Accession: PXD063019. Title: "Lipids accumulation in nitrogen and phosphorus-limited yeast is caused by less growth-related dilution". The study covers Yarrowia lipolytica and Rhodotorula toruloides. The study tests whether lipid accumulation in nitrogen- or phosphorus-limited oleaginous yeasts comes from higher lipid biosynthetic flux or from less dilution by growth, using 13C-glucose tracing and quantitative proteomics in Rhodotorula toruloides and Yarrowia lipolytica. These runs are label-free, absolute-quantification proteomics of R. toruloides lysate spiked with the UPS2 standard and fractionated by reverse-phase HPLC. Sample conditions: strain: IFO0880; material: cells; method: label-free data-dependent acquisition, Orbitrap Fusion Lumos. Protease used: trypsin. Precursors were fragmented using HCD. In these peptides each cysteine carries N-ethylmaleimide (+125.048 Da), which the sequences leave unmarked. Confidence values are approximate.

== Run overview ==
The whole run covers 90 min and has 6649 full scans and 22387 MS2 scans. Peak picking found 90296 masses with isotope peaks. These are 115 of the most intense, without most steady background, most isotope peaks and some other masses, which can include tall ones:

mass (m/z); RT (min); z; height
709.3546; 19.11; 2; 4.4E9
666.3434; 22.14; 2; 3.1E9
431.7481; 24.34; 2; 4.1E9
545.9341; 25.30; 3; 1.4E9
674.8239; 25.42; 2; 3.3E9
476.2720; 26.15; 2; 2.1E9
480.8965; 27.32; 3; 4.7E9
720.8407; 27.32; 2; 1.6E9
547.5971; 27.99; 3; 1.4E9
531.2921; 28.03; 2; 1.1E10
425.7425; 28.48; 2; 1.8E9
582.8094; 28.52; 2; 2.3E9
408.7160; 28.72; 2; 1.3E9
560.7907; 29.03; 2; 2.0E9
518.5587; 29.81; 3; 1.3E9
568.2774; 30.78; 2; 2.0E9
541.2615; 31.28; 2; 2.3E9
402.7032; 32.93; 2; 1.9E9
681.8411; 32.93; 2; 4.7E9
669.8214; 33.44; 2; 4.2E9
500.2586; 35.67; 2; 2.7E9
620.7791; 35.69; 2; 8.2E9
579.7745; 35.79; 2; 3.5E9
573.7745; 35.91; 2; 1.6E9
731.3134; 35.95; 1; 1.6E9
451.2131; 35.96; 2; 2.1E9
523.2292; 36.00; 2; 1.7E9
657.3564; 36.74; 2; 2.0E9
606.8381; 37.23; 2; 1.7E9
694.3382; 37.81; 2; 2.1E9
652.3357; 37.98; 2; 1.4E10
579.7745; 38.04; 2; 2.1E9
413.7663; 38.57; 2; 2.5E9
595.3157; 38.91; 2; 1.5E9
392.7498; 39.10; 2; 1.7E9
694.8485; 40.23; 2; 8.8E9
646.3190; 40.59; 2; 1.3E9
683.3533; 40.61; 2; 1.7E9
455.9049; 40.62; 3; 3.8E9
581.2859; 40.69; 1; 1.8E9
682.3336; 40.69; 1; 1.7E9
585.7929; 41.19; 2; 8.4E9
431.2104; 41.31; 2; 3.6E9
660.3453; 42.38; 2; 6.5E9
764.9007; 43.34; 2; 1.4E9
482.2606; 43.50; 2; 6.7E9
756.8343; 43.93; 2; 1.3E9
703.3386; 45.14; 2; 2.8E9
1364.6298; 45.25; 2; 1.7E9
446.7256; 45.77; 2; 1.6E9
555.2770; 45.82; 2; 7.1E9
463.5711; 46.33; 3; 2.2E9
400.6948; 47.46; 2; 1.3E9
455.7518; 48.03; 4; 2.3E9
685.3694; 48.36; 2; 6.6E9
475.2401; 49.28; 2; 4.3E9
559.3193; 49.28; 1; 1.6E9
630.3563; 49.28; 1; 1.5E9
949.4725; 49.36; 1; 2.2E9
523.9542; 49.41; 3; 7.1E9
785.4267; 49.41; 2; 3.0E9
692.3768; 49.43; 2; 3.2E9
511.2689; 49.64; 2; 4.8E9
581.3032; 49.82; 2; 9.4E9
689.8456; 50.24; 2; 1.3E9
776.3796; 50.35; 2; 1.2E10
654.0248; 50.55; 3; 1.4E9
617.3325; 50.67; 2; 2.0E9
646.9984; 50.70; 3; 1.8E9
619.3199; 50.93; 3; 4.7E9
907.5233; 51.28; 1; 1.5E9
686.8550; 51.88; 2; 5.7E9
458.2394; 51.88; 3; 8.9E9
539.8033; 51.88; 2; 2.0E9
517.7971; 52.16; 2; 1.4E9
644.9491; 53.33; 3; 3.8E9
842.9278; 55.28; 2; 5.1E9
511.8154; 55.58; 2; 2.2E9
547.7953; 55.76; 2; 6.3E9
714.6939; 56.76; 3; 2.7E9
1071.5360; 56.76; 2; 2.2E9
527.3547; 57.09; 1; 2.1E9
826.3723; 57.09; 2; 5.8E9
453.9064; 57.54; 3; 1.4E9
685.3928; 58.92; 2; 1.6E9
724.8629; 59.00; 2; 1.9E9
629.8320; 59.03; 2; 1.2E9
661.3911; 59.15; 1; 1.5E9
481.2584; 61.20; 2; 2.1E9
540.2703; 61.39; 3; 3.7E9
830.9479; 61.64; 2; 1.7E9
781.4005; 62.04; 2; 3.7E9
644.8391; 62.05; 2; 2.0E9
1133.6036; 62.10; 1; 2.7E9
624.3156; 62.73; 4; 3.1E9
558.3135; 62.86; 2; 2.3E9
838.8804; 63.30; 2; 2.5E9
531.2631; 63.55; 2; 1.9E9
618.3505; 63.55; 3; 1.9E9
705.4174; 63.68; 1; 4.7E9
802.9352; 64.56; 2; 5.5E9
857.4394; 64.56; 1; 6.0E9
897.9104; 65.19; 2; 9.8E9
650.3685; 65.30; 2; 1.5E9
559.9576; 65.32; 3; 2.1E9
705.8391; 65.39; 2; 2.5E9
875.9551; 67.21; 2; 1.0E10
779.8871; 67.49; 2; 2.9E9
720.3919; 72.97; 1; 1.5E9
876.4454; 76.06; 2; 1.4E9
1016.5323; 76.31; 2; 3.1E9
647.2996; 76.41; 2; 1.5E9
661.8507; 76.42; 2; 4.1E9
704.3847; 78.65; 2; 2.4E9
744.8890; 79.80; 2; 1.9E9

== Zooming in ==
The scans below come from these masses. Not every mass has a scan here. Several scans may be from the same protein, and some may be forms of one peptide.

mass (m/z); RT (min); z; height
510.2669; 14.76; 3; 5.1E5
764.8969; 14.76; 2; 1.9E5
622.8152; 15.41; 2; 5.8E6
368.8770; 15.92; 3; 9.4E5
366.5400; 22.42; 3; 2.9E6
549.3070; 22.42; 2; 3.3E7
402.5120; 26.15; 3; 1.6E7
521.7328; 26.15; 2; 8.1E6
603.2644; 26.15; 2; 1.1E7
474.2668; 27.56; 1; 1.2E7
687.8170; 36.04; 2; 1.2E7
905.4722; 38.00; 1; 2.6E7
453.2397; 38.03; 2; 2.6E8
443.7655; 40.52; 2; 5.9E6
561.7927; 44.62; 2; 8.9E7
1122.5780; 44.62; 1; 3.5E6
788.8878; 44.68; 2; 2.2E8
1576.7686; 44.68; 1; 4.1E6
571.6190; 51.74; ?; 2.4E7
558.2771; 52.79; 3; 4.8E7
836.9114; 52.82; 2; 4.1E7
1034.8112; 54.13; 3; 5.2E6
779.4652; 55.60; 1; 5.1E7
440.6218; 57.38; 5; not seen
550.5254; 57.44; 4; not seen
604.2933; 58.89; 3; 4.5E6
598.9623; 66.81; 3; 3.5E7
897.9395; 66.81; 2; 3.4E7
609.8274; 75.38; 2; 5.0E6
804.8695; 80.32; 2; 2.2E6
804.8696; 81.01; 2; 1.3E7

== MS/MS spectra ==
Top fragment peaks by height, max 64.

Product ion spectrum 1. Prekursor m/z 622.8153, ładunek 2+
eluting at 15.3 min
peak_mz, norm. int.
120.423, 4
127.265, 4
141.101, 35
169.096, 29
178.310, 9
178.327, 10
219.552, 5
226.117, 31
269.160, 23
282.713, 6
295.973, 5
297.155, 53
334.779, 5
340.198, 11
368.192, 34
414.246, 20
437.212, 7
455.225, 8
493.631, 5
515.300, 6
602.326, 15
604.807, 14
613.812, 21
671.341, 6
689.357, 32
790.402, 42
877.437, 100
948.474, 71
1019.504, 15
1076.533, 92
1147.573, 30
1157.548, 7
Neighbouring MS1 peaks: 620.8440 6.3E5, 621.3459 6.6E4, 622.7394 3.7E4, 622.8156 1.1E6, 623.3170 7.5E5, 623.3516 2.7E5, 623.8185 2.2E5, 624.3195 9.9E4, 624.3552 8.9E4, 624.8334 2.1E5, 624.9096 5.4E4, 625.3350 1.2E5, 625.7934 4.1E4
Plausible peptides:
  PAGAASTSSTPAAR (99%)
From: Ubiquilin (AAT19DRAFT_15914, A0A2T0A562)
Peak identities:
877.437 y9
1076.533 y12
948.474 y10
297.155 b4
790.402 y8
141.101 a2
368.192 b5
689.357 y7
226.117 b3
1147.573 y13
169.096 b2
269.160 a4
613.812 precursor-H2O²⁺
414.246 y4
602.326 y6
1019.504 y11
340.198 a5
455.225 b6
437.212 b6-H2O
515.300 y5
671.341 y7-H2O

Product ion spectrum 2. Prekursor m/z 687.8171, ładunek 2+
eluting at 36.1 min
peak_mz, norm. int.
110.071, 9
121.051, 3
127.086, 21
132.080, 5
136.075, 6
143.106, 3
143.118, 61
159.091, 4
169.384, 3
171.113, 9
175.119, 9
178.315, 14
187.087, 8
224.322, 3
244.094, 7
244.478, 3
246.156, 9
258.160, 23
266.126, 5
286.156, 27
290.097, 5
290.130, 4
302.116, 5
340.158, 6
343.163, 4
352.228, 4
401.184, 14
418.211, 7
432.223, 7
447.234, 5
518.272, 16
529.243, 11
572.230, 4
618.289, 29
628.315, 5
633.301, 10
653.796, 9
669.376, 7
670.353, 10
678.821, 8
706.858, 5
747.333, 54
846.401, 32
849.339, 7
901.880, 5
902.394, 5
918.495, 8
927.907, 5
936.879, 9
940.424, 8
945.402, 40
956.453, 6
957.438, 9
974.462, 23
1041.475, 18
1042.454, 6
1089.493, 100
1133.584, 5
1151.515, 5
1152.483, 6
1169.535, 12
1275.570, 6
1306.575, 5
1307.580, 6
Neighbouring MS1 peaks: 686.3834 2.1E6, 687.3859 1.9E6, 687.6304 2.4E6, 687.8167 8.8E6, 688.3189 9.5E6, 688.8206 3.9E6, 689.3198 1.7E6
Plausible peptides:
  VWDQVEGEGEAR (99%)
From: Protein OS-9 homolog (AAT19DRAFT_8998, A0A2T0AIZ2)
Peak identities:
1089.493 y10
747.333 y7
846.401 y8
618.289 y6
286.156 b2
974.462 y9
258.160 a2
401.184 b3
529.243 b4
246.156 y2
175.119 y1
957.438 y9-NH3
678.821 precursor-H2O²⁺
244.094 int. DQ
432.223 y4
956.453 y9-H2O
1275.570 y11
302.116 int. WD
628.315 b5
343.163 int. DQV
159.091 imm. W

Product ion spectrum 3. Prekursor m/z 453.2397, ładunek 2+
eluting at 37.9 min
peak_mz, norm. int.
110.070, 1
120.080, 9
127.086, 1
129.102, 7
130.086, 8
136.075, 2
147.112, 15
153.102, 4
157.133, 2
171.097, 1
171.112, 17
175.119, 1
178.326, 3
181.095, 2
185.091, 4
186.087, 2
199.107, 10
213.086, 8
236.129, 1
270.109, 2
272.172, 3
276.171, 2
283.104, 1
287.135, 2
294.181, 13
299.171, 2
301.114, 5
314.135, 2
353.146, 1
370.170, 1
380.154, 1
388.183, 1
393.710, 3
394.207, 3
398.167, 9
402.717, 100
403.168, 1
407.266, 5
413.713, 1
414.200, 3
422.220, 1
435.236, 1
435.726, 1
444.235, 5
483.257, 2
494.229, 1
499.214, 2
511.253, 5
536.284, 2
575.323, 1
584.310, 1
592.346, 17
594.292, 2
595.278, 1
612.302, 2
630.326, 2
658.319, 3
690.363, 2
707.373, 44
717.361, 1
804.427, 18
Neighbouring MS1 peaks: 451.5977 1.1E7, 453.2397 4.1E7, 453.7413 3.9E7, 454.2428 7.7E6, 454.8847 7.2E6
Plausible peptides:
  TPDGQLFK (99%)
From: Phosphatidylethanolamine N-methyltransferase (FGENESH: predicted gene_13.185, A0A0K3CLF7)
Peak identities:
402.717 y7²⁺
707.373 y6
804.427 y7
592.346 y5
171.112 a2
147.112 y1
294.181 y2
199.107 b2
120.080 imm. F
398.167 int. PDGQ
213.086 int. PD
130.086 y1-NH3
129.102 y1-H2O
511.253 int. PDGQL
301.114 int. DGQ
444.235 precursor-H2O²⁺
407.266 y3
185.091 int. PD-CO
658.319 int. PDGQLF
394.207 y7-NH3²⁺
393.710 y7-H2O²⁺
414.200 int. DGQL
612.302 b6
270.109 int. PDG
299.171 int. GQL
181.095 b2-H2O
499.214 b5
594.292 b6-H2O
276.171 y2-H2O
186.087 int. GQ
314.135 b3
575.323 y5-NH3
595.278 b6-NH3
353.146 b4-H2O

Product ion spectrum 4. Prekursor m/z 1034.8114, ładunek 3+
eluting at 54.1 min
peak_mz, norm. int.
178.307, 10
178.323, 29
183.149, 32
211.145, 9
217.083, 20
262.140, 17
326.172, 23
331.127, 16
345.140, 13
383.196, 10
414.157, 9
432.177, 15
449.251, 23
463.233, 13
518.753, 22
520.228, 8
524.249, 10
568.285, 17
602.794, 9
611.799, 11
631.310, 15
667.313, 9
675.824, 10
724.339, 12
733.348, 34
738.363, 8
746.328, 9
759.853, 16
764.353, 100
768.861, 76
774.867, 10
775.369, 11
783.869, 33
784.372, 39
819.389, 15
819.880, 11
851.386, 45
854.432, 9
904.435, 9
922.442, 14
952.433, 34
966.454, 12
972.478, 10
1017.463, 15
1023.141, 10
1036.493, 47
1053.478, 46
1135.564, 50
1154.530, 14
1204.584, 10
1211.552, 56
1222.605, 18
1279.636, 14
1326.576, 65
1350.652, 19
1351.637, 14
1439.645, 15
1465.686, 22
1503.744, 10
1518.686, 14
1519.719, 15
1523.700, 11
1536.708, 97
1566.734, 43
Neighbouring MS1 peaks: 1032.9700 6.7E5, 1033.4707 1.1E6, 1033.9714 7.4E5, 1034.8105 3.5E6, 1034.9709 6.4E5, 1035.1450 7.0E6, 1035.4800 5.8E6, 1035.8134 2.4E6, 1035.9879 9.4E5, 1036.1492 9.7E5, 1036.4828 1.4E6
Plausible peptides:
  TPLHPM[Oxidation]ASGQVSGADTPIDGTTTSPFEEDK (99%)
From: Phosphatidylethanolamine N-methyltransferase (FGENESH: predicted gene_13.185, A0A0K3CLF7)
Peak identities:
764.353 y6
1536.708 y14
768.861 y14²⁺
1326.576 y12
1211.552 y11
1135.564 b11
1036.493 b10
1053.478 y9
851.386 y7
1566.734 b16
784.372 b16²⁺+i
952.433 y8
733.348 b15²⁺
783.869 b16²⁺
183.149 int. PL-CO
449.251 b4
326.172 int. PID
518.753 b10²⁺
1465.686 b15
217.083 int. DT
1350.652 b14
1222.605 b12
568.285 b11²⁺
262.140 y2
759.853 y14-H2O²⁺
331.127 int. SGAD
631.310 b13-H2O²⁺
1439.645 y13
819.389 y15²⁺
1518.686 y14-H2O
1154.530 y10
1279.636 b13
345.140 int. GADT
724.339 b15-H2O²⁺
966.454 b20-NH3²⁺
611.799 b12²⁺
775.369 b16-H2O²⁺+i
383.196 int. PIDG
1204.584 b12-H2O
675.824 b14²⁺
774.867 b16-H2O²⁺
211.145 int. PL
667.313 b14-NH3²⁺
602.794 b12-H2O²⁺
746.328 y6-H2O
520.228 y4

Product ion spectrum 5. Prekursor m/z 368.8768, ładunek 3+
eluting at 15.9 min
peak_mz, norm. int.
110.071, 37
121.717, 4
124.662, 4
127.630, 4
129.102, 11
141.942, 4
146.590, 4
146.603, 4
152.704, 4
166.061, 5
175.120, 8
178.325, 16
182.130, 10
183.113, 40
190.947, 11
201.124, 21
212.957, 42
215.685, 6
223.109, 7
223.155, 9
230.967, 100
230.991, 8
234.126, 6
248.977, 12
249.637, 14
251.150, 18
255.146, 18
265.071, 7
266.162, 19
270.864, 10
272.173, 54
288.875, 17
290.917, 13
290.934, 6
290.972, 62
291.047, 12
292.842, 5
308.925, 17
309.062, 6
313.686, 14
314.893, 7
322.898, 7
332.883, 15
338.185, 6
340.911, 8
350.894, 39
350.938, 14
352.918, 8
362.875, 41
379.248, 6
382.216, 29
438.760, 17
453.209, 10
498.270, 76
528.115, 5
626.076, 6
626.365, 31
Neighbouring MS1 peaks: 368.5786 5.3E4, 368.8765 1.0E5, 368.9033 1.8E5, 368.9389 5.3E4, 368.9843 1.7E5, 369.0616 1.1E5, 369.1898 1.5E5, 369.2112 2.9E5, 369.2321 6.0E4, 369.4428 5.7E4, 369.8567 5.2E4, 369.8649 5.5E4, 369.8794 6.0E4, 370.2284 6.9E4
Plausible peptides:
  EVLHKPEPR (99%)
From: Phosphatidylethanolamine-binding protein PEBP (AAT19DRAFT_8718, A0A2T0AI50)
Peak identities:
498.270 y4
272.173 y2
362.875 precursor-H2O³⁺
110.071 imm. H
626.365 y5
382.216 y6²⁺
201.124 a2
255.146 y2-NH3
438.760 y7²⁺
249.637 y4²⁺
313.686 y5²⁺
175.120 y1
379.248 int. LHK
292.842 y7³⁺

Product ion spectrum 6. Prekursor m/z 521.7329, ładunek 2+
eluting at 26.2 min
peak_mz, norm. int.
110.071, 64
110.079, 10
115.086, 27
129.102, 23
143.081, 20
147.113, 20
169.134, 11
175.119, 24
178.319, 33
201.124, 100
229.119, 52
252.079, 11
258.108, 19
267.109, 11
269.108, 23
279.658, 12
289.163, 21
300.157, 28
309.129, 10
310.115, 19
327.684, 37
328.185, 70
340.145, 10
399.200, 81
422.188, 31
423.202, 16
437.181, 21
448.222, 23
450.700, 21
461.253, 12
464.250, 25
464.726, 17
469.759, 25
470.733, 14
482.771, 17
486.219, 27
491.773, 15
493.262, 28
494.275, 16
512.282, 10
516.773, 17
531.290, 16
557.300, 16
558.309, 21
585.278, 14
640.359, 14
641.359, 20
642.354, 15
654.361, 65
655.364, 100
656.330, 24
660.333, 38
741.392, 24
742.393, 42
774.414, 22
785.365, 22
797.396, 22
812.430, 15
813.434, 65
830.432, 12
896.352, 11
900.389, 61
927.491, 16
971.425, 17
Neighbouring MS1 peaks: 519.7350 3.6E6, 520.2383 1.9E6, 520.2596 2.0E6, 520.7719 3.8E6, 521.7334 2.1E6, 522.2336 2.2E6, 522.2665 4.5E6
Plausible peptides:
  AADEAHWDK (98%)
From: Mannosyltransferase (FGENESH: predicted gene_1.601, A0A0K3C8B8)
Peak identities:
110.071 imm. H
900.389 y7
486.219 y8²⁺
115.086 a2
448.222 y3
129.102 y1-H2O
785.365 y6
450.700 y7²⁺
143.081 b2
147.113 y1
258.108 b3
971.425 y8
585.278 y4
896.352 b8

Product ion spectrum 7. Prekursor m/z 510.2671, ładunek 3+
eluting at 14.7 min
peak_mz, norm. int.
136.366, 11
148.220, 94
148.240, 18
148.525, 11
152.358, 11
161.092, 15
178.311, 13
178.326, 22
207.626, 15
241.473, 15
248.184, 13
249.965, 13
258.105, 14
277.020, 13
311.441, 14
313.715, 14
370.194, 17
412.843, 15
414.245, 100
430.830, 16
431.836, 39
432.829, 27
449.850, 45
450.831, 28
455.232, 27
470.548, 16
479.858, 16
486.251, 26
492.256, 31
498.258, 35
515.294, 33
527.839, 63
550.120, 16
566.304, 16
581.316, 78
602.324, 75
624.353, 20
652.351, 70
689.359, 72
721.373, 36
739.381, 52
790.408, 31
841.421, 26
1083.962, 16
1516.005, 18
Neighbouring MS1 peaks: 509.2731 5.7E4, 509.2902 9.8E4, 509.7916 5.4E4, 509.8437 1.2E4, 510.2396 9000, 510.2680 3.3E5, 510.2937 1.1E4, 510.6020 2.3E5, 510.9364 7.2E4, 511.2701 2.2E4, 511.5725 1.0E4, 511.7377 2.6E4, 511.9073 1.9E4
Relative to scan 1, the neutral mass is about 284.16 Da heavier. Shared peaks include that scan's y4, y5, y6, y7 and y8. Shifted by that mass: scan 1's b4 to 581.316 (b7 here), b5 to 652.351 (b8 here), b6 to 739.381 (b9 here).
Plausible peptides:
  GARPAGAASTSSTPAAR (90%)
From: Ubiquilin (AAT19DRAFT_15914, A0A2T0A562)
Peak identities:
414.245 y4
581.316 b7
602.324 y6
689.359 y7
652.351 b8
739.381 b9
721.373 b9-H2O
498.258 y5-NH3
515.294 y5
790.408 y8
455.232 b11-H2O²⁺
624.353 a8
370.194 b9²⁺
207.626 y4²⁺

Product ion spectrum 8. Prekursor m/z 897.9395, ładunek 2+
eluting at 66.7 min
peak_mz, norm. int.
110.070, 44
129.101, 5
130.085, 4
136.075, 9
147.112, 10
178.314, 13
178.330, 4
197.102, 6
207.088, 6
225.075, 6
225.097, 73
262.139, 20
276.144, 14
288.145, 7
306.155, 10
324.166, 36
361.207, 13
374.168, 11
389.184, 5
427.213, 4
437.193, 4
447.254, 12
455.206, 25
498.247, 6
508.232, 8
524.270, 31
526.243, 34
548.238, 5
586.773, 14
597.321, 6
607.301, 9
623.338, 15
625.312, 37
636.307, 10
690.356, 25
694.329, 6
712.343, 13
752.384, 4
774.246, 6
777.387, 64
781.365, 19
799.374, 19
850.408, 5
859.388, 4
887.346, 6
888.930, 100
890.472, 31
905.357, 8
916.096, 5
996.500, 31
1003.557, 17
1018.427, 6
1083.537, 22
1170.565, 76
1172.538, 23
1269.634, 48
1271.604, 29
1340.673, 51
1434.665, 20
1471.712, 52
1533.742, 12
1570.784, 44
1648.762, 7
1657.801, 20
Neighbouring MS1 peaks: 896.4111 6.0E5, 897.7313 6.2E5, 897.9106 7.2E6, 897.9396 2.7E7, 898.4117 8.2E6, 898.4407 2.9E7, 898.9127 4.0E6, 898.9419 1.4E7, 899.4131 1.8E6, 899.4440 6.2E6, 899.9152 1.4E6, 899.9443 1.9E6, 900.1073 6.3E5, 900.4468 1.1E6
Plausible peptides:
  HSVMAVSSPFEVYVDK (99%)
From: Phosphatidylethanolamine N-methyltransferase (FGENESH: predicted gene_13.185, A0A0K3CLF7)
Peak identities:
888.930 precursor-H2O²⁺
1170.565 y10
225.097 b2
777.387 y14-NH3²⁺
1471.712 y13
1340.673 y12
1269.634 y11
110.070 imm. H
1570.784 y14
625.312 b6
324.166 b3
526.243 b5
524.270 y4
996.500 y8
1271.604 b12
455.206 b4
1172.538 b11
1083.537 y9
262.139 y2
1657.801 y15
1434.665 b13
781.365 b8-H2O
799.374 b8
623.338 y5
586.773 b11²⁺
361.207 y3
712.343 b7
1533.742 b14
374.168 int. PFE
636.307 b12²⁺
306.155 b3-H2O
147.112 y1
136.075 imm. Y
607.301 b6-H2O
508.232 b5-H2O
1648.762 b15
498.247 a5
207.088 b2-H2O
597.321 a6
694.329 b7-H2O
197.102 a2
129.101 y1-H2O
389.184 int. SVMA
437.193 b4-H2O
752.384 y6
427.213 a4
130.085 y1-NH3

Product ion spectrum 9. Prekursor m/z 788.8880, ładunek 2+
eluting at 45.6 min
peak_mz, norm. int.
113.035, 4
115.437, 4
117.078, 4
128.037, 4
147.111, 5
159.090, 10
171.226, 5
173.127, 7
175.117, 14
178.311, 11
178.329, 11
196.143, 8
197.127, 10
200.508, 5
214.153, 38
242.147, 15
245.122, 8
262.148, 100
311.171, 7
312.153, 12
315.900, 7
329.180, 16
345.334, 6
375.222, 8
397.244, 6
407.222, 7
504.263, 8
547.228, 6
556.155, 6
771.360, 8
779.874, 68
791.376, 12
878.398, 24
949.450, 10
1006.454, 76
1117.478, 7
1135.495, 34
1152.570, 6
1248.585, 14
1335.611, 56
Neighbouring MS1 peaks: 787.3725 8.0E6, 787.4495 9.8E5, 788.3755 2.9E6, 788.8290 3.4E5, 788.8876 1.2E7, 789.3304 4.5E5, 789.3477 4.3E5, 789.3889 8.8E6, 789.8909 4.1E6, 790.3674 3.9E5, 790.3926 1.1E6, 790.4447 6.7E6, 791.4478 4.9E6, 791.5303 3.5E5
Plausible peptides:
  QISLEGASSAEEVEK (99%)
From: RHTO0S01e07294g1_1 (FGENESH: predicted gene_10.40, A0A061AF79)
Peak identities:
1006.454 y10
779.874 precursor-H2O²⁺
1335.611 y13
214.153 a2
1135.495 y11
878.398 y8
329.180 b3
242.147 b2
1248.585 y12
791.376 y7
312.153 b3-NH3
949.450 y9
375.222 y3
504.263 y4
311.171 b3-H2O
1117.478 y11-H2O
147.111 y1

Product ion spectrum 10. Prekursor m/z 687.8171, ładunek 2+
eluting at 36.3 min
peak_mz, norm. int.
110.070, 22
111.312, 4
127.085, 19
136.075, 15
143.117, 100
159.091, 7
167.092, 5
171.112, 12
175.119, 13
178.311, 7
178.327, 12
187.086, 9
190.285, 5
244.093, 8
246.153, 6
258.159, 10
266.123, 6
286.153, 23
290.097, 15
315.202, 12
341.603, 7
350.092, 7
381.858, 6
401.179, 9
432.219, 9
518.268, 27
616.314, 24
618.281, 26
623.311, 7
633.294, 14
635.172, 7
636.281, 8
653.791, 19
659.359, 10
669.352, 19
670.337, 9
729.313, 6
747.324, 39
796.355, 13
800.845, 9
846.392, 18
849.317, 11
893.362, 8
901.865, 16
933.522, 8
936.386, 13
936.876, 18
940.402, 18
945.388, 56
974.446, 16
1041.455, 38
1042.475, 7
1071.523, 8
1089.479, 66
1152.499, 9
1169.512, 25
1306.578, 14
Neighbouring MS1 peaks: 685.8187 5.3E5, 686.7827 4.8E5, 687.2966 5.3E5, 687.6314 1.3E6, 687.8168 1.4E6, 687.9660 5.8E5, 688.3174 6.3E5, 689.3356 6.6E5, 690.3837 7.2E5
Same precursor as scan 2 and at about the same time. Shared peaks include scan 2's y1, y2, y4, y6, y7, y8, y9 and y10.
Plausible peptides:
  VWDQVEGEGEAR (99%)
From: Protein OS-9 homolog (AAT19DRAFT_8998, A0A2T0AIZ2)
Peak identities:
1089.479 y10
747.324 y7
618.281 y6
286.153 b2
846.392 y8
974.446 y9
796.355 b7-H2O
175.119 y1
258.159 a2
401.179 b3
432.219 y4
244.093 int. GEG
159.091 imm. W
729.313 y7-H2O
246.153 y2

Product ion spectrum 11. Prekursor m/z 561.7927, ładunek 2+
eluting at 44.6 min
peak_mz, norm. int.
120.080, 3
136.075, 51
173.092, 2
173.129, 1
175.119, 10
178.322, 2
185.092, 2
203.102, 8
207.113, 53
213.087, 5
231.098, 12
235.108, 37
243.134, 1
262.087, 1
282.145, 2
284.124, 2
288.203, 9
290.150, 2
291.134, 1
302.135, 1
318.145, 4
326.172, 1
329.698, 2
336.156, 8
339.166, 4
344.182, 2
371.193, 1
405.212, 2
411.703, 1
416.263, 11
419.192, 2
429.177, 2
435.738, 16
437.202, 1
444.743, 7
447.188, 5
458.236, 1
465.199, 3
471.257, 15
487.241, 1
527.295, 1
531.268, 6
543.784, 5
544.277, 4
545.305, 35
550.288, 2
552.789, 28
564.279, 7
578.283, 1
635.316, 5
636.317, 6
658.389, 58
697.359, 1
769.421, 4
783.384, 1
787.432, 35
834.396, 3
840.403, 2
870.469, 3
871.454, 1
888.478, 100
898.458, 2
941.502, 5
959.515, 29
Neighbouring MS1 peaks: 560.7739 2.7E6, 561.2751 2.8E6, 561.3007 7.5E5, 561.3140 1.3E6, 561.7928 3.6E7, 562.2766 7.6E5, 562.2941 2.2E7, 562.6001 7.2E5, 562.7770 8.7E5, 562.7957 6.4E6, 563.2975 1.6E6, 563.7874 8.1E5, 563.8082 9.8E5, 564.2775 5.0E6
Plausible peptides:
  YATELEQLR (99%)
From: Ubiquilin (AAT19DRAFT_15914, A0A2T0A562)
Peak identities:
888.478 y7
658.389 y5
207.113 a2
136.075 imm. Y
235.108 b2
545.305 y4
787.432 y6
959.515 y8
552.789 precursor-H2O²⁺
435.738 y7-H2O²⁺
471.257 y8-H2O²⁺
231.098 int. TE
416.263 y3
175.119 y1
288.203 y2
336.156 b3
203.102 int. TE-CO
444.743 y7²⁺
447.188 b4-H2O
213.087 int. TE-H2O
941.502 y8-H2O
769.421 y6-H2O
318.145 b3-H2O
870.469 y7-H2O
465.199 b4
173.092 int. AT
329.698 y5²⁺
344.182 int. TEL
284.124 int. ATE-H2O
550.288 a5
326.172 int. TEL-H2O
871.454 y7-NH3
527.295 y4-H2O
371.193 int. LEQ
302.135 int. ATE
437.202 a4
578.283 b5
243.134 int. EL

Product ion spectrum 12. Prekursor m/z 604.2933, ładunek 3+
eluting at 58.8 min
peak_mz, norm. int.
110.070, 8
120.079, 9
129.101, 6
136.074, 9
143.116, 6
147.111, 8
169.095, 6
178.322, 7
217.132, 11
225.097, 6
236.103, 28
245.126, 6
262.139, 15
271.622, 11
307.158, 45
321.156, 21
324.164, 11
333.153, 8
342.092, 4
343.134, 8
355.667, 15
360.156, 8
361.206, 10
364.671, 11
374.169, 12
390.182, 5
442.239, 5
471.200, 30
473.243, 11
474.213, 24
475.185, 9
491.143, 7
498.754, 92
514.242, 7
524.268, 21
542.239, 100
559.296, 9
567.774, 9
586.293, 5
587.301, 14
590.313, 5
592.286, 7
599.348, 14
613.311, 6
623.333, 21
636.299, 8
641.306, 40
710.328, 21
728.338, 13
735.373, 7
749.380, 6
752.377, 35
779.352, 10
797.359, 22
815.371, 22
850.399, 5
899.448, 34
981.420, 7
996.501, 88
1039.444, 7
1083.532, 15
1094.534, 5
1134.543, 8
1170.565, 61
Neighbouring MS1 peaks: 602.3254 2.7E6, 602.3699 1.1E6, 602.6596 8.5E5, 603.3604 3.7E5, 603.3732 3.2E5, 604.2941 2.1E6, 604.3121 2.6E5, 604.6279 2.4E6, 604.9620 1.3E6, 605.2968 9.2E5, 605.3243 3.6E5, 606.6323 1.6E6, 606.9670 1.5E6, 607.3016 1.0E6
Against scan 8, this peptide measures about 15.99 Da heavier. Shared peaks include that scan's y2, y3, y4, y5, y6, y8, y9 and y10. Moved by the same mass: scan 8's b4 to 471.200, b5 to 542.239, b6 to 641.306, b7 to 728.338, b8 to 815.371.
Plausible peptides:
  HSVM[Oxidation]AVSSPFEVYVDK (99%)
From: Phosphatidylethanolamine N-methyltransferase (FGENESH: predicted gene_13.185, A0A0K3CLF7)
Peak identities:
542.239 b5
498.754 y8²⁺
996.501 y8
1170.565 y10
641.306 b6
752.377 y6
899.448 y7
471.200 b4
236.103 b4²⁺
815.371 b8
797.359 b8-H2O
321.156 b6²⁺
710.328 b7-H2O
623.333 y5
524.268 y4
1083.532 y9
355.667 b7-H2O²⁺
262.139 y2
728.338 b7
374.169 int. PFE
271.622 b5²⁺
364.671 b7²⁺
217.132 int. PF-CO
324.164 b3
361.206 y3
120.079 imm. F
136.074 imm. Y
147.111 y1
110.070 imm. H
636.299 int. PFEVY
514.242 a5
735.373 int. PFEVYV
613.311 a6
129.101 y1-H2O
225.097 b2
245.126 int. PF

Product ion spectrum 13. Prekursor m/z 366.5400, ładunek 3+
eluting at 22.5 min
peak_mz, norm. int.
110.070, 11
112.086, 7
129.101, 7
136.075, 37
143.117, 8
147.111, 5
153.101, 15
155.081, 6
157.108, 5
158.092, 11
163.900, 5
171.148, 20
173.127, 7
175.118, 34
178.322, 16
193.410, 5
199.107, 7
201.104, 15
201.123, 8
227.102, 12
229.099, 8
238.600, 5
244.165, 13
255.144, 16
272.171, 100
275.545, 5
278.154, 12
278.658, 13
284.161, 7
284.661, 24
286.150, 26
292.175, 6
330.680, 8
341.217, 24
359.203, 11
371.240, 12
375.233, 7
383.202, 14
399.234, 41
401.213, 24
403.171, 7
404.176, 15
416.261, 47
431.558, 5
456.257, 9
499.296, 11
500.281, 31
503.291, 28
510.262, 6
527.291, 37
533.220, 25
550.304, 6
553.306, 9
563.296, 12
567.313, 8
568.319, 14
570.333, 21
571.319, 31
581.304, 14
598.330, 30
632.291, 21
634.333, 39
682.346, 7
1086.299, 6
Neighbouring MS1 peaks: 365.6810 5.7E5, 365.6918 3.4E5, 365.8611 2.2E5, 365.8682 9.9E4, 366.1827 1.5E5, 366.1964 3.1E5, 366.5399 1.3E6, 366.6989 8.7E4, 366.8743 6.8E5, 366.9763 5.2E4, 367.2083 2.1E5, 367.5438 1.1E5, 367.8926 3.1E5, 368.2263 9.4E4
Plausible peptides:
  RELQAVEPR (99%)
From: serine--tRNA ligase (FGENESH: predicted gene_5.419, A0A0K3CDM1)
Peak identities:
272.171 y2
399.234 b3
527.291 b4
175.118 y1
500.281 y4
571.319 y5
598.330 b5
286.150 b2
401.213 y3
570.333 a5
255.144 y2-NH3
383.202 y3-H2O
581.304 b5-NH3
371.240 a3
227.102 int. EP
499.296 a4
158.092 y1-NH3
553.306 y5-H2O
112.086 imm. R-NH3
682.346 y6-NH3
199.107 int. EP-CO
510.262 b4-NH3
157.108 y1-H2O

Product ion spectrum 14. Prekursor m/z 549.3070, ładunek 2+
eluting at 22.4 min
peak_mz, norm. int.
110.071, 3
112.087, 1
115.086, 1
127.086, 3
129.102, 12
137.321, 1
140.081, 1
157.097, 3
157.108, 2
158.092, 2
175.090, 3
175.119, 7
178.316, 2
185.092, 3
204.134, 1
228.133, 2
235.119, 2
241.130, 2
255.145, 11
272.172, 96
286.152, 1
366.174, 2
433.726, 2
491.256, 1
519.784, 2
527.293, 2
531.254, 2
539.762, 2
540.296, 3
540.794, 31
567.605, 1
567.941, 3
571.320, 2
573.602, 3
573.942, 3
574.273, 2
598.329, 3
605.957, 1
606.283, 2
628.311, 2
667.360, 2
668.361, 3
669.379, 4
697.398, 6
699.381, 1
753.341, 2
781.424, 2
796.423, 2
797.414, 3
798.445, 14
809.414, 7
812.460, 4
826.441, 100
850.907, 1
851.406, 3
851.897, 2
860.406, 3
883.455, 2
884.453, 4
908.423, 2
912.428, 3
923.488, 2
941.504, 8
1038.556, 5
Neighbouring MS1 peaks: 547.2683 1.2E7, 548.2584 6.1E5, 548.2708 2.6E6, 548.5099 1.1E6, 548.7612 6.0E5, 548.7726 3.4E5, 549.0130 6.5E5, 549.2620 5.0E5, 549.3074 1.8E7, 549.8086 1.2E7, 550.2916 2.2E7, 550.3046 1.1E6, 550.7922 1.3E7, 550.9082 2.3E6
Same neutral mass as scan 13, in a different charge state and at about the same time. The peaks in common include that scan's b2, b4, b5, y1, y2 and y5.
Plausible peptides:
  RELQAVEPR (99%)
From: serine--tRNA ligase (FGENESH: predicted gene_5.419, A0A0K3CDM1)
Peak identities:
826.441 b7
272.172 y2
540.794 precursor-NH3²⁺
798.445 a7
255.145 y2-NH3
941.504 y8
809.414 b7-NH3
175.119 y1
697.398 b6
812.460 y7
598.329 b5
540.296 precursor-H2O²⁺
923.488 b8
158.092 y1-NH3
527.293 b4
157.108 y1-H2O
571.320 y5
112.087 imm. R-NH3
286.152 b2
699.381 y6

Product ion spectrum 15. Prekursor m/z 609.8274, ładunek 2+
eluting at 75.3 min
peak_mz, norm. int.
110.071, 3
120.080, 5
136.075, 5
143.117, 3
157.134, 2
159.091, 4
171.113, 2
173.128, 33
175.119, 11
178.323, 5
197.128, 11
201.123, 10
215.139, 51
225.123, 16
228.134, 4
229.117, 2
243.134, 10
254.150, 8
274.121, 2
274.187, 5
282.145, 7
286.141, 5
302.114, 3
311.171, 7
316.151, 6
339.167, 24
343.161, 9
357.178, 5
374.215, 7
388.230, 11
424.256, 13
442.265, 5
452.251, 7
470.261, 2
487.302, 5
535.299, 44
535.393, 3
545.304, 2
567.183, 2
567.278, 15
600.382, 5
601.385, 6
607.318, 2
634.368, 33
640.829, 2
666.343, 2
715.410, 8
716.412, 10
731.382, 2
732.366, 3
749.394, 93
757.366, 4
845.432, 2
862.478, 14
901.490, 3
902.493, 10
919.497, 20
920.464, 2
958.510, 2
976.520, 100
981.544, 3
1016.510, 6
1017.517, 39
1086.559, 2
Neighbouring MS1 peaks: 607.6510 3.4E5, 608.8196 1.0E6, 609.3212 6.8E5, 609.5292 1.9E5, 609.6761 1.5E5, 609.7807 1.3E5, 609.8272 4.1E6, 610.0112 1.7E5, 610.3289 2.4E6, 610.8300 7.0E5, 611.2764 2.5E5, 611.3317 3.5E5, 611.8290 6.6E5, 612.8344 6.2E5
Plausible peptides:
  ELGGLDVFNVR (99%)
From: BY PROTMAP: gi|342321151|gb|EGU13086.1| Kelch repeat protein [Rhodotorula glutinis ATCC 204091] (FGENESH: predicted gene_12.264, A0A0K3CMN8)
Peak identities:
976.520 y9
749.394 y6
215.139 a2
535.299 y4
634.368 y5
339.167 b4-H2O
919.497 y8
225.123 b2-H2O
567.278 b6-H2O
862.478 y7
388.230 y3
175.119 y1
201.123 int. LD-CO
243.134 b2
343.161 int. GGLD
452.251 b5-H2O
282.145 b3-H2O
442.265 a5
286.141 int. GLD
120.080 imm. F
357.178 b4
274.187 y2
228.134 int. LGG
732.366 y6-NH3
143.117 int. LG-CO
901.490 y8-H2O
958.510 y9-H2O
470.261 b5
229.117 int. LD
171.113 int. LG
545.304 y10²⁺
731.382 y6-H2O
666.343 b7-H2O

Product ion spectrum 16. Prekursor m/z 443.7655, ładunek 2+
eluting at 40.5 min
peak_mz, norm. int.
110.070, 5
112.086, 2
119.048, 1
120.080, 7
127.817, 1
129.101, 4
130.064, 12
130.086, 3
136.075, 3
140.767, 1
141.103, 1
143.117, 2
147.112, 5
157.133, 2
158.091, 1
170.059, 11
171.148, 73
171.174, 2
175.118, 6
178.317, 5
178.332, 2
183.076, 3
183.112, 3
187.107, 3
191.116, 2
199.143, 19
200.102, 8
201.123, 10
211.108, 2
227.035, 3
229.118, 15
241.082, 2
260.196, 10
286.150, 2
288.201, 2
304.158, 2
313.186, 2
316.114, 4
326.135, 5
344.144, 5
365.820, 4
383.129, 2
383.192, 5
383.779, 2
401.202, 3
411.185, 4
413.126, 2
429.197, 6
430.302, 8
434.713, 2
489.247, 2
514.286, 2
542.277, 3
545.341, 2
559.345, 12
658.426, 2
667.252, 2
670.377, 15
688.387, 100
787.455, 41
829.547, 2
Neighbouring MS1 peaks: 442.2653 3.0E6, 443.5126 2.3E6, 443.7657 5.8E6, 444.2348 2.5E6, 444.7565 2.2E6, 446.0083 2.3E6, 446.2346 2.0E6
Plausible peptides:
  VVEEGLLK (99%)
From: O-methyltransferase-domain containing protein (AAT19DRAFT_13444, A0A2T0AEK2)
Peak identities:
688.387 y6
171.148 a2
787.455 y7
199.143 b2
670.377 y6-H2O
229.118 int. VE
559.345 y5
201.123 int. VE-CO
260.196 y2
430.302 y4
429.197 int. EEGL
147.112 y1
316.114 int. EEG
129.101 y1-H2O
130.086 y1-NH3
211.108 int. VE-H2O

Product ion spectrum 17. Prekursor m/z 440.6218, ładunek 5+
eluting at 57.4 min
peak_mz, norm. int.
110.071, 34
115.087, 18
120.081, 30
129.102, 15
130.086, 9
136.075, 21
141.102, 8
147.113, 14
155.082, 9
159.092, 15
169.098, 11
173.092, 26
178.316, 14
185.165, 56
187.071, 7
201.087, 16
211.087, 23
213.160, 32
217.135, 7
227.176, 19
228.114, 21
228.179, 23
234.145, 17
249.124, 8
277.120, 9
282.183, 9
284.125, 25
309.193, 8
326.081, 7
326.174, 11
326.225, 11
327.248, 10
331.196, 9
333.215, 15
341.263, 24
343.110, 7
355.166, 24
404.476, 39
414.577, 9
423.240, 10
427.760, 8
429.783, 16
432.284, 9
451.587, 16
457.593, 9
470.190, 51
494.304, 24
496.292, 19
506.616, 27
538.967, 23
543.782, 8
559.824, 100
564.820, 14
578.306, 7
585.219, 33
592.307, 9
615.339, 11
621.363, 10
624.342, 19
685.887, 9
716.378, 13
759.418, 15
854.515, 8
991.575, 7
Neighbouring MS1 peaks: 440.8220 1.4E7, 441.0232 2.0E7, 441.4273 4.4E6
Plausible peptides:
  PADADDPFEIHHALTHVVSK (99%)
From: Phosphatidylethanolamine N-methyltransferase (FGENESH: predicted gene_13.185, A0A0K3CLF7)
Peak identities:
470.190 b5
110.071 imm. H
585.219 b6
120.081 imm. F
506.616 y13³⁺
284.125 b3
355.166 b4
538.967 y14³⁺
496.292 y9²⁺
234.145 y2
129.102 y1-H2O
759.418 y13²⁺
333.215 y3
564.820 y10²⁺
147.113 y1
169.098 b2
621.363 y11²⁺
423.240 int. HALT
432.284 y4
331.196 y9³⁺
130.086 y1-NH3
685.887 y12²⁺
414.577 y11³⁺
457.593 y12³⁺
854.515 y8
141.102 a2
427.760 y8²⁺
991.575 y9

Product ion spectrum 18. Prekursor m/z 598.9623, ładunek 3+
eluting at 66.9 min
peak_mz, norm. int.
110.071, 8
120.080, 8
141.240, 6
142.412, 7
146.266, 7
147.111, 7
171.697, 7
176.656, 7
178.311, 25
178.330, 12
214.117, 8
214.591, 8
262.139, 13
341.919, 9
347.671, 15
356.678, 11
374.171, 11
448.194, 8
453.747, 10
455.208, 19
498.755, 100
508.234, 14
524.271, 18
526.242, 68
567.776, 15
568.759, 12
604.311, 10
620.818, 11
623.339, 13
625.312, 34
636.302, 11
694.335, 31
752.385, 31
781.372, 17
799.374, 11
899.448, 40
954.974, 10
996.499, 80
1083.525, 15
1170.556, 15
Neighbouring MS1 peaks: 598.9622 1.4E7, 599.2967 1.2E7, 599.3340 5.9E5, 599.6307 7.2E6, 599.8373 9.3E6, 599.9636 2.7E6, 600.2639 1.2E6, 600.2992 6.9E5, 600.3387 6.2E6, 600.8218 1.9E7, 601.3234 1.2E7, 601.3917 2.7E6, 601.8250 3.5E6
Same neutral mass as scan 8, in a different charge state and at about the same time. Recurring here: that scan's y1, y2, y4, y5, y6, y8, y9 and y10.
Plausible peptides:
  HSVMAVSSPFEVYVDK (99%)
From: Phosphatidylethanolamine N-methyltransferase (FGENESH: predicted gene_13.185, A0A0K3CLF7)
Peak identities:
498.755 y8²⁺
996.499 y8
526.242 b5
899.448 y7
625.312 b6
694.335 b7-H2O
752.385 y6
455.208 b4
524.271 y4
781.372 b8-H2O
1170.556 y10
1083.525 y9
347.671 b7-H2O²⁺
508.234 b5-H2O
262.139 y2
623.339 y5
799.374 b8
636.302 b12²⁺
374.171 int. PFE
356.678 b7²⁺
120.080 imm. F
110.071 imm. H
147.111 y1

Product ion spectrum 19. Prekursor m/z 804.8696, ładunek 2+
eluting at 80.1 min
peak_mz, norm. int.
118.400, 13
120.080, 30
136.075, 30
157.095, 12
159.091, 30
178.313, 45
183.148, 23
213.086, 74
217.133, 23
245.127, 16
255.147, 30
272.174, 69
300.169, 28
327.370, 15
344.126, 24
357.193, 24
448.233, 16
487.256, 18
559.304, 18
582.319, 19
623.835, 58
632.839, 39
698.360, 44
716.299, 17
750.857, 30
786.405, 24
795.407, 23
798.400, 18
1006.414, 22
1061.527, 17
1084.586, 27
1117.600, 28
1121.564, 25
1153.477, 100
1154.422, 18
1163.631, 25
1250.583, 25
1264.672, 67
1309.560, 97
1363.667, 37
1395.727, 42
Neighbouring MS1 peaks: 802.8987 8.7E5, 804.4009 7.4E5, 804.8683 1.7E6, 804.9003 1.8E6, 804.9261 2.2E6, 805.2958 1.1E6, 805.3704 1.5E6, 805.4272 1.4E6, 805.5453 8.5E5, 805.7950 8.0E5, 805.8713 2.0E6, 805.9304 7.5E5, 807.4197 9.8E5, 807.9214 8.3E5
Plausible peptides:
  WLGVFDEEWQGDK (90%)
From: Phosphatidylethanolamine N-methyltransferase (FGENESH: predicted gene_13.185, A0A0K3CLF7)
Peak identities:
1153.477 y9
1309.560 y11
272.174 a2
159.091 imm. W
120.080 imm. F
300.169 b2
357.193 b3
1006.414 y8

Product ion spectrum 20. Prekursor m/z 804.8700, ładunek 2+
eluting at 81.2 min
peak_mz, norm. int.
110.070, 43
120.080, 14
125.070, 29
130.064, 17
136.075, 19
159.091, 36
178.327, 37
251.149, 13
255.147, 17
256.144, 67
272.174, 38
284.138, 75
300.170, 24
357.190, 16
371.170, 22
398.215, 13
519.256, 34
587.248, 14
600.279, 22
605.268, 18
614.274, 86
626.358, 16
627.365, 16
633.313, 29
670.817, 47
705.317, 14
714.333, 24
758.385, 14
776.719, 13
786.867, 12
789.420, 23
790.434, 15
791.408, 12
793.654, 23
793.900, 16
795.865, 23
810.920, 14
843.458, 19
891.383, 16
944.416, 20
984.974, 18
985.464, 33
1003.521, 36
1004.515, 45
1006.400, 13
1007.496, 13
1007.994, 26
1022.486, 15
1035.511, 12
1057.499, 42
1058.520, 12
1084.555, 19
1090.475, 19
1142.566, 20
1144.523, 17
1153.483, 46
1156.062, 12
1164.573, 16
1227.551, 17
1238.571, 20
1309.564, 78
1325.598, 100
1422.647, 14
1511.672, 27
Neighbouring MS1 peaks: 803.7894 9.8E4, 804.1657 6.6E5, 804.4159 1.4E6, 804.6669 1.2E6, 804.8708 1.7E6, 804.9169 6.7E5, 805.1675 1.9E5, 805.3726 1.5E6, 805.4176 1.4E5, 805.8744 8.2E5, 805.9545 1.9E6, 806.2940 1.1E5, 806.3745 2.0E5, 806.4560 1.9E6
The same precursor as scan 19. Recurring here: that scan's b2, b3, y8, y9 and y11.
Plausible peptides:
  WLGVFDEEWQGDK (99%)
From: Phosphatidylethanolamine N-methyltransferase (FGENESH: predicted gene_13.185, A0A0K3CLF7)
Peak identities:
1309.564 y11
1153.483 y9
272.174 a2
159.091 imm. W
300.170 b2
795.865 precursor-H2O²⁺
1144.523 b9-H2O
357.190 b3
891.383 y7
120.080 imm. F
1422.647 y12
1006.400 y8

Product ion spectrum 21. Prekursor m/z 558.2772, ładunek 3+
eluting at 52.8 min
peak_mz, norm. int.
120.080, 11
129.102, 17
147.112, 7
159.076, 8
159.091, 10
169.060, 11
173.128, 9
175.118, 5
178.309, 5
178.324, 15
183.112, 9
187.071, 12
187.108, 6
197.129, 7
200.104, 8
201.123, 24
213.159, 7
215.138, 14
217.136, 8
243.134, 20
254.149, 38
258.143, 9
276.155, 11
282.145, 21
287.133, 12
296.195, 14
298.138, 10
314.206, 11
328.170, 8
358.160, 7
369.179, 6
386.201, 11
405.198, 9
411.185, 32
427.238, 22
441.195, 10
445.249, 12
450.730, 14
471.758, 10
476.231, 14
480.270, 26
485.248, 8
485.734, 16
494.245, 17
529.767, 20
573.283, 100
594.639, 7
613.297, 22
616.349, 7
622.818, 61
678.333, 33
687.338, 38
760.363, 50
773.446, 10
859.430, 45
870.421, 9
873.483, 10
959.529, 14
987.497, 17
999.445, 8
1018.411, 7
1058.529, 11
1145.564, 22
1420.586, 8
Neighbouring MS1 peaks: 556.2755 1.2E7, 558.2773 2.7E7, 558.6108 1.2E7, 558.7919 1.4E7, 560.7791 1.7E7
Plausible peptides:
  EGIEVSAQVFHAEEK (99%)
From: Phosphatidylethanolamine-binding protein PEBP (AAT19DRAFT_8718, A0A2T0AI50)
Peak identities:
573.283 y10²⁺
622.818 y11²⁺
760.363 y6
859.430 y7
687.338 y12²⁺
678.333 y12-H2O²⁺
411.185 b4-H2O
613.297 y5
1145.564 y10
282.145 b3-H2O
529.767 y9²⁺
243.134 int. IE
494.245 y8²⁺
987.497 y8
129.102 y1-H2O
485.734 y8-NH3²⁺
215.138 int. IE-CO
476.231 y4
187.071 b2
287.133 int. SAQ
120.080 imm. F
386.201 int. VSAQ
276.155 y2
1058.529 y9
169.060 b2-H2O
258.143 y2-H2O
405.198 y3
200.104 int. AQ
159.076 a2
485.248 y8-H2O²⁺
147.112 y1
187.108 int. VS

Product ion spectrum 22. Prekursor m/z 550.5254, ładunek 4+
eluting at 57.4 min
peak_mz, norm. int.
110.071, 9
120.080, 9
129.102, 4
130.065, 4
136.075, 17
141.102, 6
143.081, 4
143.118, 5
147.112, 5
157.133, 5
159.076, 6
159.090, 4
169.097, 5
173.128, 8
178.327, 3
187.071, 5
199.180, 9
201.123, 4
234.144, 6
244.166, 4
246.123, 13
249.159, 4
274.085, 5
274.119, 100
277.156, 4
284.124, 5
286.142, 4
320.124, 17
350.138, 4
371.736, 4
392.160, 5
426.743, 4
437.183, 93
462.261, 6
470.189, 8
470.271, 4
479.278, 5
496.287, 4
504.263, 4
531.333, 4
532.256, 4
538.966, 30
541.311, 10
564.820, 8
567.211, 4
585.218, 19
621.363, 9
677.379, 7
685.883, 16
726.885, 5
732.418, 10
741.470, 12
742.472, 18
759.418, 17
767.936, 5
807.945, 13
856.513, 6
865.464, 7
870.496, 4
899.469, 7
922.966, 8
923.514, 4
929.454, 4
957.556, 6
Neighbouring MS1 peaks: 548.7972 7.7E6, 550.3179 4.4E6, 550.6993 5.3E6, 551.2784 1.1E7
Same neutral mass as scan 17, in a different charge state and at about the same time. Shared peaks include that scan's y1, y2, y9²⁺, y10²⁺, y11²⁺, y12²⁺, y13²⁺ and y14³⁺.
Plausible peptides:
  PADADDPFEIHHALTHVVSK (99%)
From: Phosphatidylethanolamine N-methyltransferase (FGENESH: predicted gene_13.185, A0A0K3CLF7)
Peak identities:
538.966 y14³⁺
585.218 b6
759.418 y13²⁺
685.883 y12²⁺
807.945 y14²⁺
110.071 imm. H
120.080 imm. F
621.363 y11²⁺
470.189 b5
564.820 y10²⁺
922.966 y16²⁺
677.379 y12-NH3²⁺
865.464 y15²⁺
141.102 a2
234.144 y2
147.112 y1
284.124 b3
169.097 b2
496.287 y9²⁺
129.102 y1-H2O
567.211 b6-H2O

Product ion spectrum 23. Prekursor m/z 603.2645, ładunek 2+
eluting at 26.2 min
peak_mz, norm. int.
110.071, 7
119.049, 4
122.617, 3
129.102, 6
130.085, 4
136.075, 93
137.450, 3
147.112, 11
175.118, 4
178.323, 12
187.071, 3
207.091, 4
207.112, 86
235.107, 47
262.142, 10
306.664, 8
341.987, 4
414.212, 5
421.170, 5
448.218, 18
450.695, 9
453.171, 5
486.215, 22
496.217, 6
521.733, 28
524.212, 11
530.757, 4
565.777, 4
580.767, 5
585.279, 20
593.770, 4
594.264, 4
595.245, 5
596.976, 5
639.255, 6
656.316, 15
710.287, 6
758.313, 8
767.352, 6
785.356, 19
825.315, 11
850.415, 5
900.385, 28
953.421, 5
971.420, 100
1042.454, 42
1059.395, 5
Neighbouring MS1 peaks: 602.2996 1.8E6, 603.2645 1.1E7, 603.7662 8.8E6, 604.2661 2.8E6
Relative to scan 6, this peptide measures about 163.06 Da heavier. The two peak together, so the shorter may have broken off the longer in the ion source. Shared peaks include scan 6's y1, y3, y4, y6, y7, y7²⁺, y8 and y8²⁺. Moved by the same mass: that scan's b3 to 421.170 (b4 here).
Plausible peptides:
  YAADEAHWDK (99%)
From: Mannosyltransferase (FGENESH: predicted gene_1.601, A0A0K3C8B8)
Peak identities:
971.420 y8
136.075 imm. Y
207.112 a2
235.107 b2
1042.454 y9
521.733 y9²⁺
900.385 y7
486.215 y8²⁺
585.279 y4
785.356 y6
448.218 y3
656.316 y5
147.112 y1
262.142 y2
450.695 y7²⁺
758.313 b7
110.071 imm. H
129.102 y1-H2O
767.352 y6-H2O
953.421 y8-H2O
421.170 b4
453.171 int. DEAH
594.264 precursor-H2O²⁺
130.085 y1-NH3
187.071 int. AD

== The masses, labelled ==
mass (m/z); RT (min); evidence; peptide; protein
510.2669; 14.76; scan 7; GARPAGAASTSSTPAAR; Ubiquilin (A0A2T0A562)
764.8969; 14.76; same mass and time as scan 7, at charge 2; GARPAGAASTSSTPAAR; Ubiquilin (A0A2T0A562)
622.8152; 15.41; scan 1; PAGAASTSSTPAAR; Ubiquilin (A0A2T0A562)
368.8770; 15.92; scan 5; EVLHKPEPR; Phosphatidylethanolamine-binding protein PEBP (A0A2T0AI50)
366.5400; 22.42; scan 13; RELQAVEPR; serine--tRNA ligase (A0A0K3CDM1)
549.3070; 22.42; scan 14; RELQAVEPR; serine--tRNA ligase (A0A0K3CDM1)
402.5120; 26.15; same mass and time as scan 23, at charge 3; YAADEAHWDK; Mannosyltransferase (A0A0K3C8B8)
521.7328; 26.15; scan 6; AADEAHWDK; Mannosyltransferase (A0A0K3C8B8)
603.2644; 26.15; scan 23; YAADEAHWDK; Mannosyltransferase (A0A0K3C8B8)
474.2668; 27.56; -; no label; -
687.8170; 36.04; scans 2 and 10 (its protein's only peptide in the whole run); VWDQVEGEGEAR; Protein OS-9 homolog (A0A2T0AIZ2) (rests on one peptide)
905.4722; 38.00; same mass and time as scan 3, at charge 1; TPDGQLFK; Phosphatidylethanolamine N-methyltransferase (A0A0K3CLF7)
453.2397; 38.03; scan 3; TPDGQLFK; Phosphatidylethanolamine N-methyltransferase (A0A0K3CLF7)
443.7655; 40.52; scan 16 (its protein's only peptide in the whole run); VVEEGLLK; O-methyltransferase-domain containing protein (A0A2T0AEK2) (rests on one peptide)
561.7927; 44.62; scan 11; YATELEQLR; Ubiquilin (A0A2T0A562)
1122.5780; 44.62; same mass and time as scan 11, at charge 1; YATELEQLR; Ubiquilin (A0A2T0A562)
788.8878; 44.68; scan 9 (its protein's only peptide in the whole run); QISLEGASSAEEVEK; RHTO0S01e07294g1_1 (A0A061AF79) (rests on one peptide)
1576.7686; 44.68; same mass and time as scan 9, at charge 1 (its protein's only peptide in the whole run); QISLEGASSAEEVEK; RHTO0S01e07294g1_1 (A0A061AF79) (rests on one peptide)
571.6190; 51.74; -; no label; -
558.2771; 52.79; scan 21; EGIEVSAQVFHAEEK; Phosphatidylethanolamine-binding protein PEBP (A0A2T0AI50)
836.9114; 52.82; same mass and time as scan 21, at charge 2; EGIEVSAQVFHAEEK; Phosphatidylethanolamine-binding protein PEBP (A0A2T0AI50)
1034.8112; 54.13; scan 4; TPLHPM[Oxidation]ASGQVSGADTPIDGTTTSPFEEDK; Phosphatidylethanolamine N-methyltransferase (A0A0K3CLF7)
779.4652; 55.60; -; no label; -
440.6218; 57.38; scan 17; PADADDPFEIHHALTHVVSK; Phosphatidylethanolamine N-methyltransferase (A0A0K3CLF7)
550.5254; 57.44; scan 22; PADADDPFEIHHALTHVVSK; Phosphatidylethanolamine N-methyltransferase (A0A0K3CLF7)
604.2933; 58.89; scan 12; HSVM[Oxidation]AVSSPFEVYVDK; Phosphatidylethanolamine N-methyltransferase (A0A0K3CLF7)
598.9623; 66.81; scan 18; HSVMAVSSPFEVYVDK; Phosphatidylethanolamine N-methyltransferase (A0A0K3CLF7)
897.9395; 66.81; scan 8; HSVMAVSSPFEVYVDK; Phosphatidylethanolamine N-methyltransferase (A0A0K3CLF7)
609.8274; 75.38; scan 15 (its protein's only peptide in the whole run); ELGGLDVFNVR; BY PROTMAP: gi|342321151|gb|EGU13086.1| Kelch repeat protein [Rhodotorula glutinis ATCC 204091] (A0A0K3CMN8) (rests on one peptide)
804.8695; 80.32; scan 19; WLGVFDEEWQGDK; Phosphatidylethanolamine N-methyltransferase (A0A0K3CLF7)
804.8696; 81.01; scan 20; WLGVFDEEWQGDK; Phosphatidylethanolamine N-methyltransferase (A0A0K3CLF7)

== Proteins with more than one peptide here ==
- Scans 1, 7 and 11: 3 peptides of Ubiquilin (AAT19DRAFT_15914, A0A2T0A562). These scans cover residues 113-129 and 365-373 of its 406 residues.
- Scans 3, 4, 8, 12, 17, 18, 19, 20 and 22: 5 peptides of Phosphatidylethanolamine N-methyltransferase (FGENESH: predicted gene_13.185, A0A0K3CLF7). These scans cover residues 64-71, 338-367, 822-834 and 882-917 of its 1055 residues.
- Scans 5 and 21: 2 peptides of Phosphatidylethanolamine-binding protein PEBP (AAT19DRAFT_8718, A0A2T0AI50). These scans cover residues 214-228 and 347-355 of its 376 residues.
- Scans 6 and 23: 2 peptides of Mannosyltransferase (FGENESH: predicted gene_1.601, A0A0K3C8B8). These scans cover residues 637-646 of its 697 residues.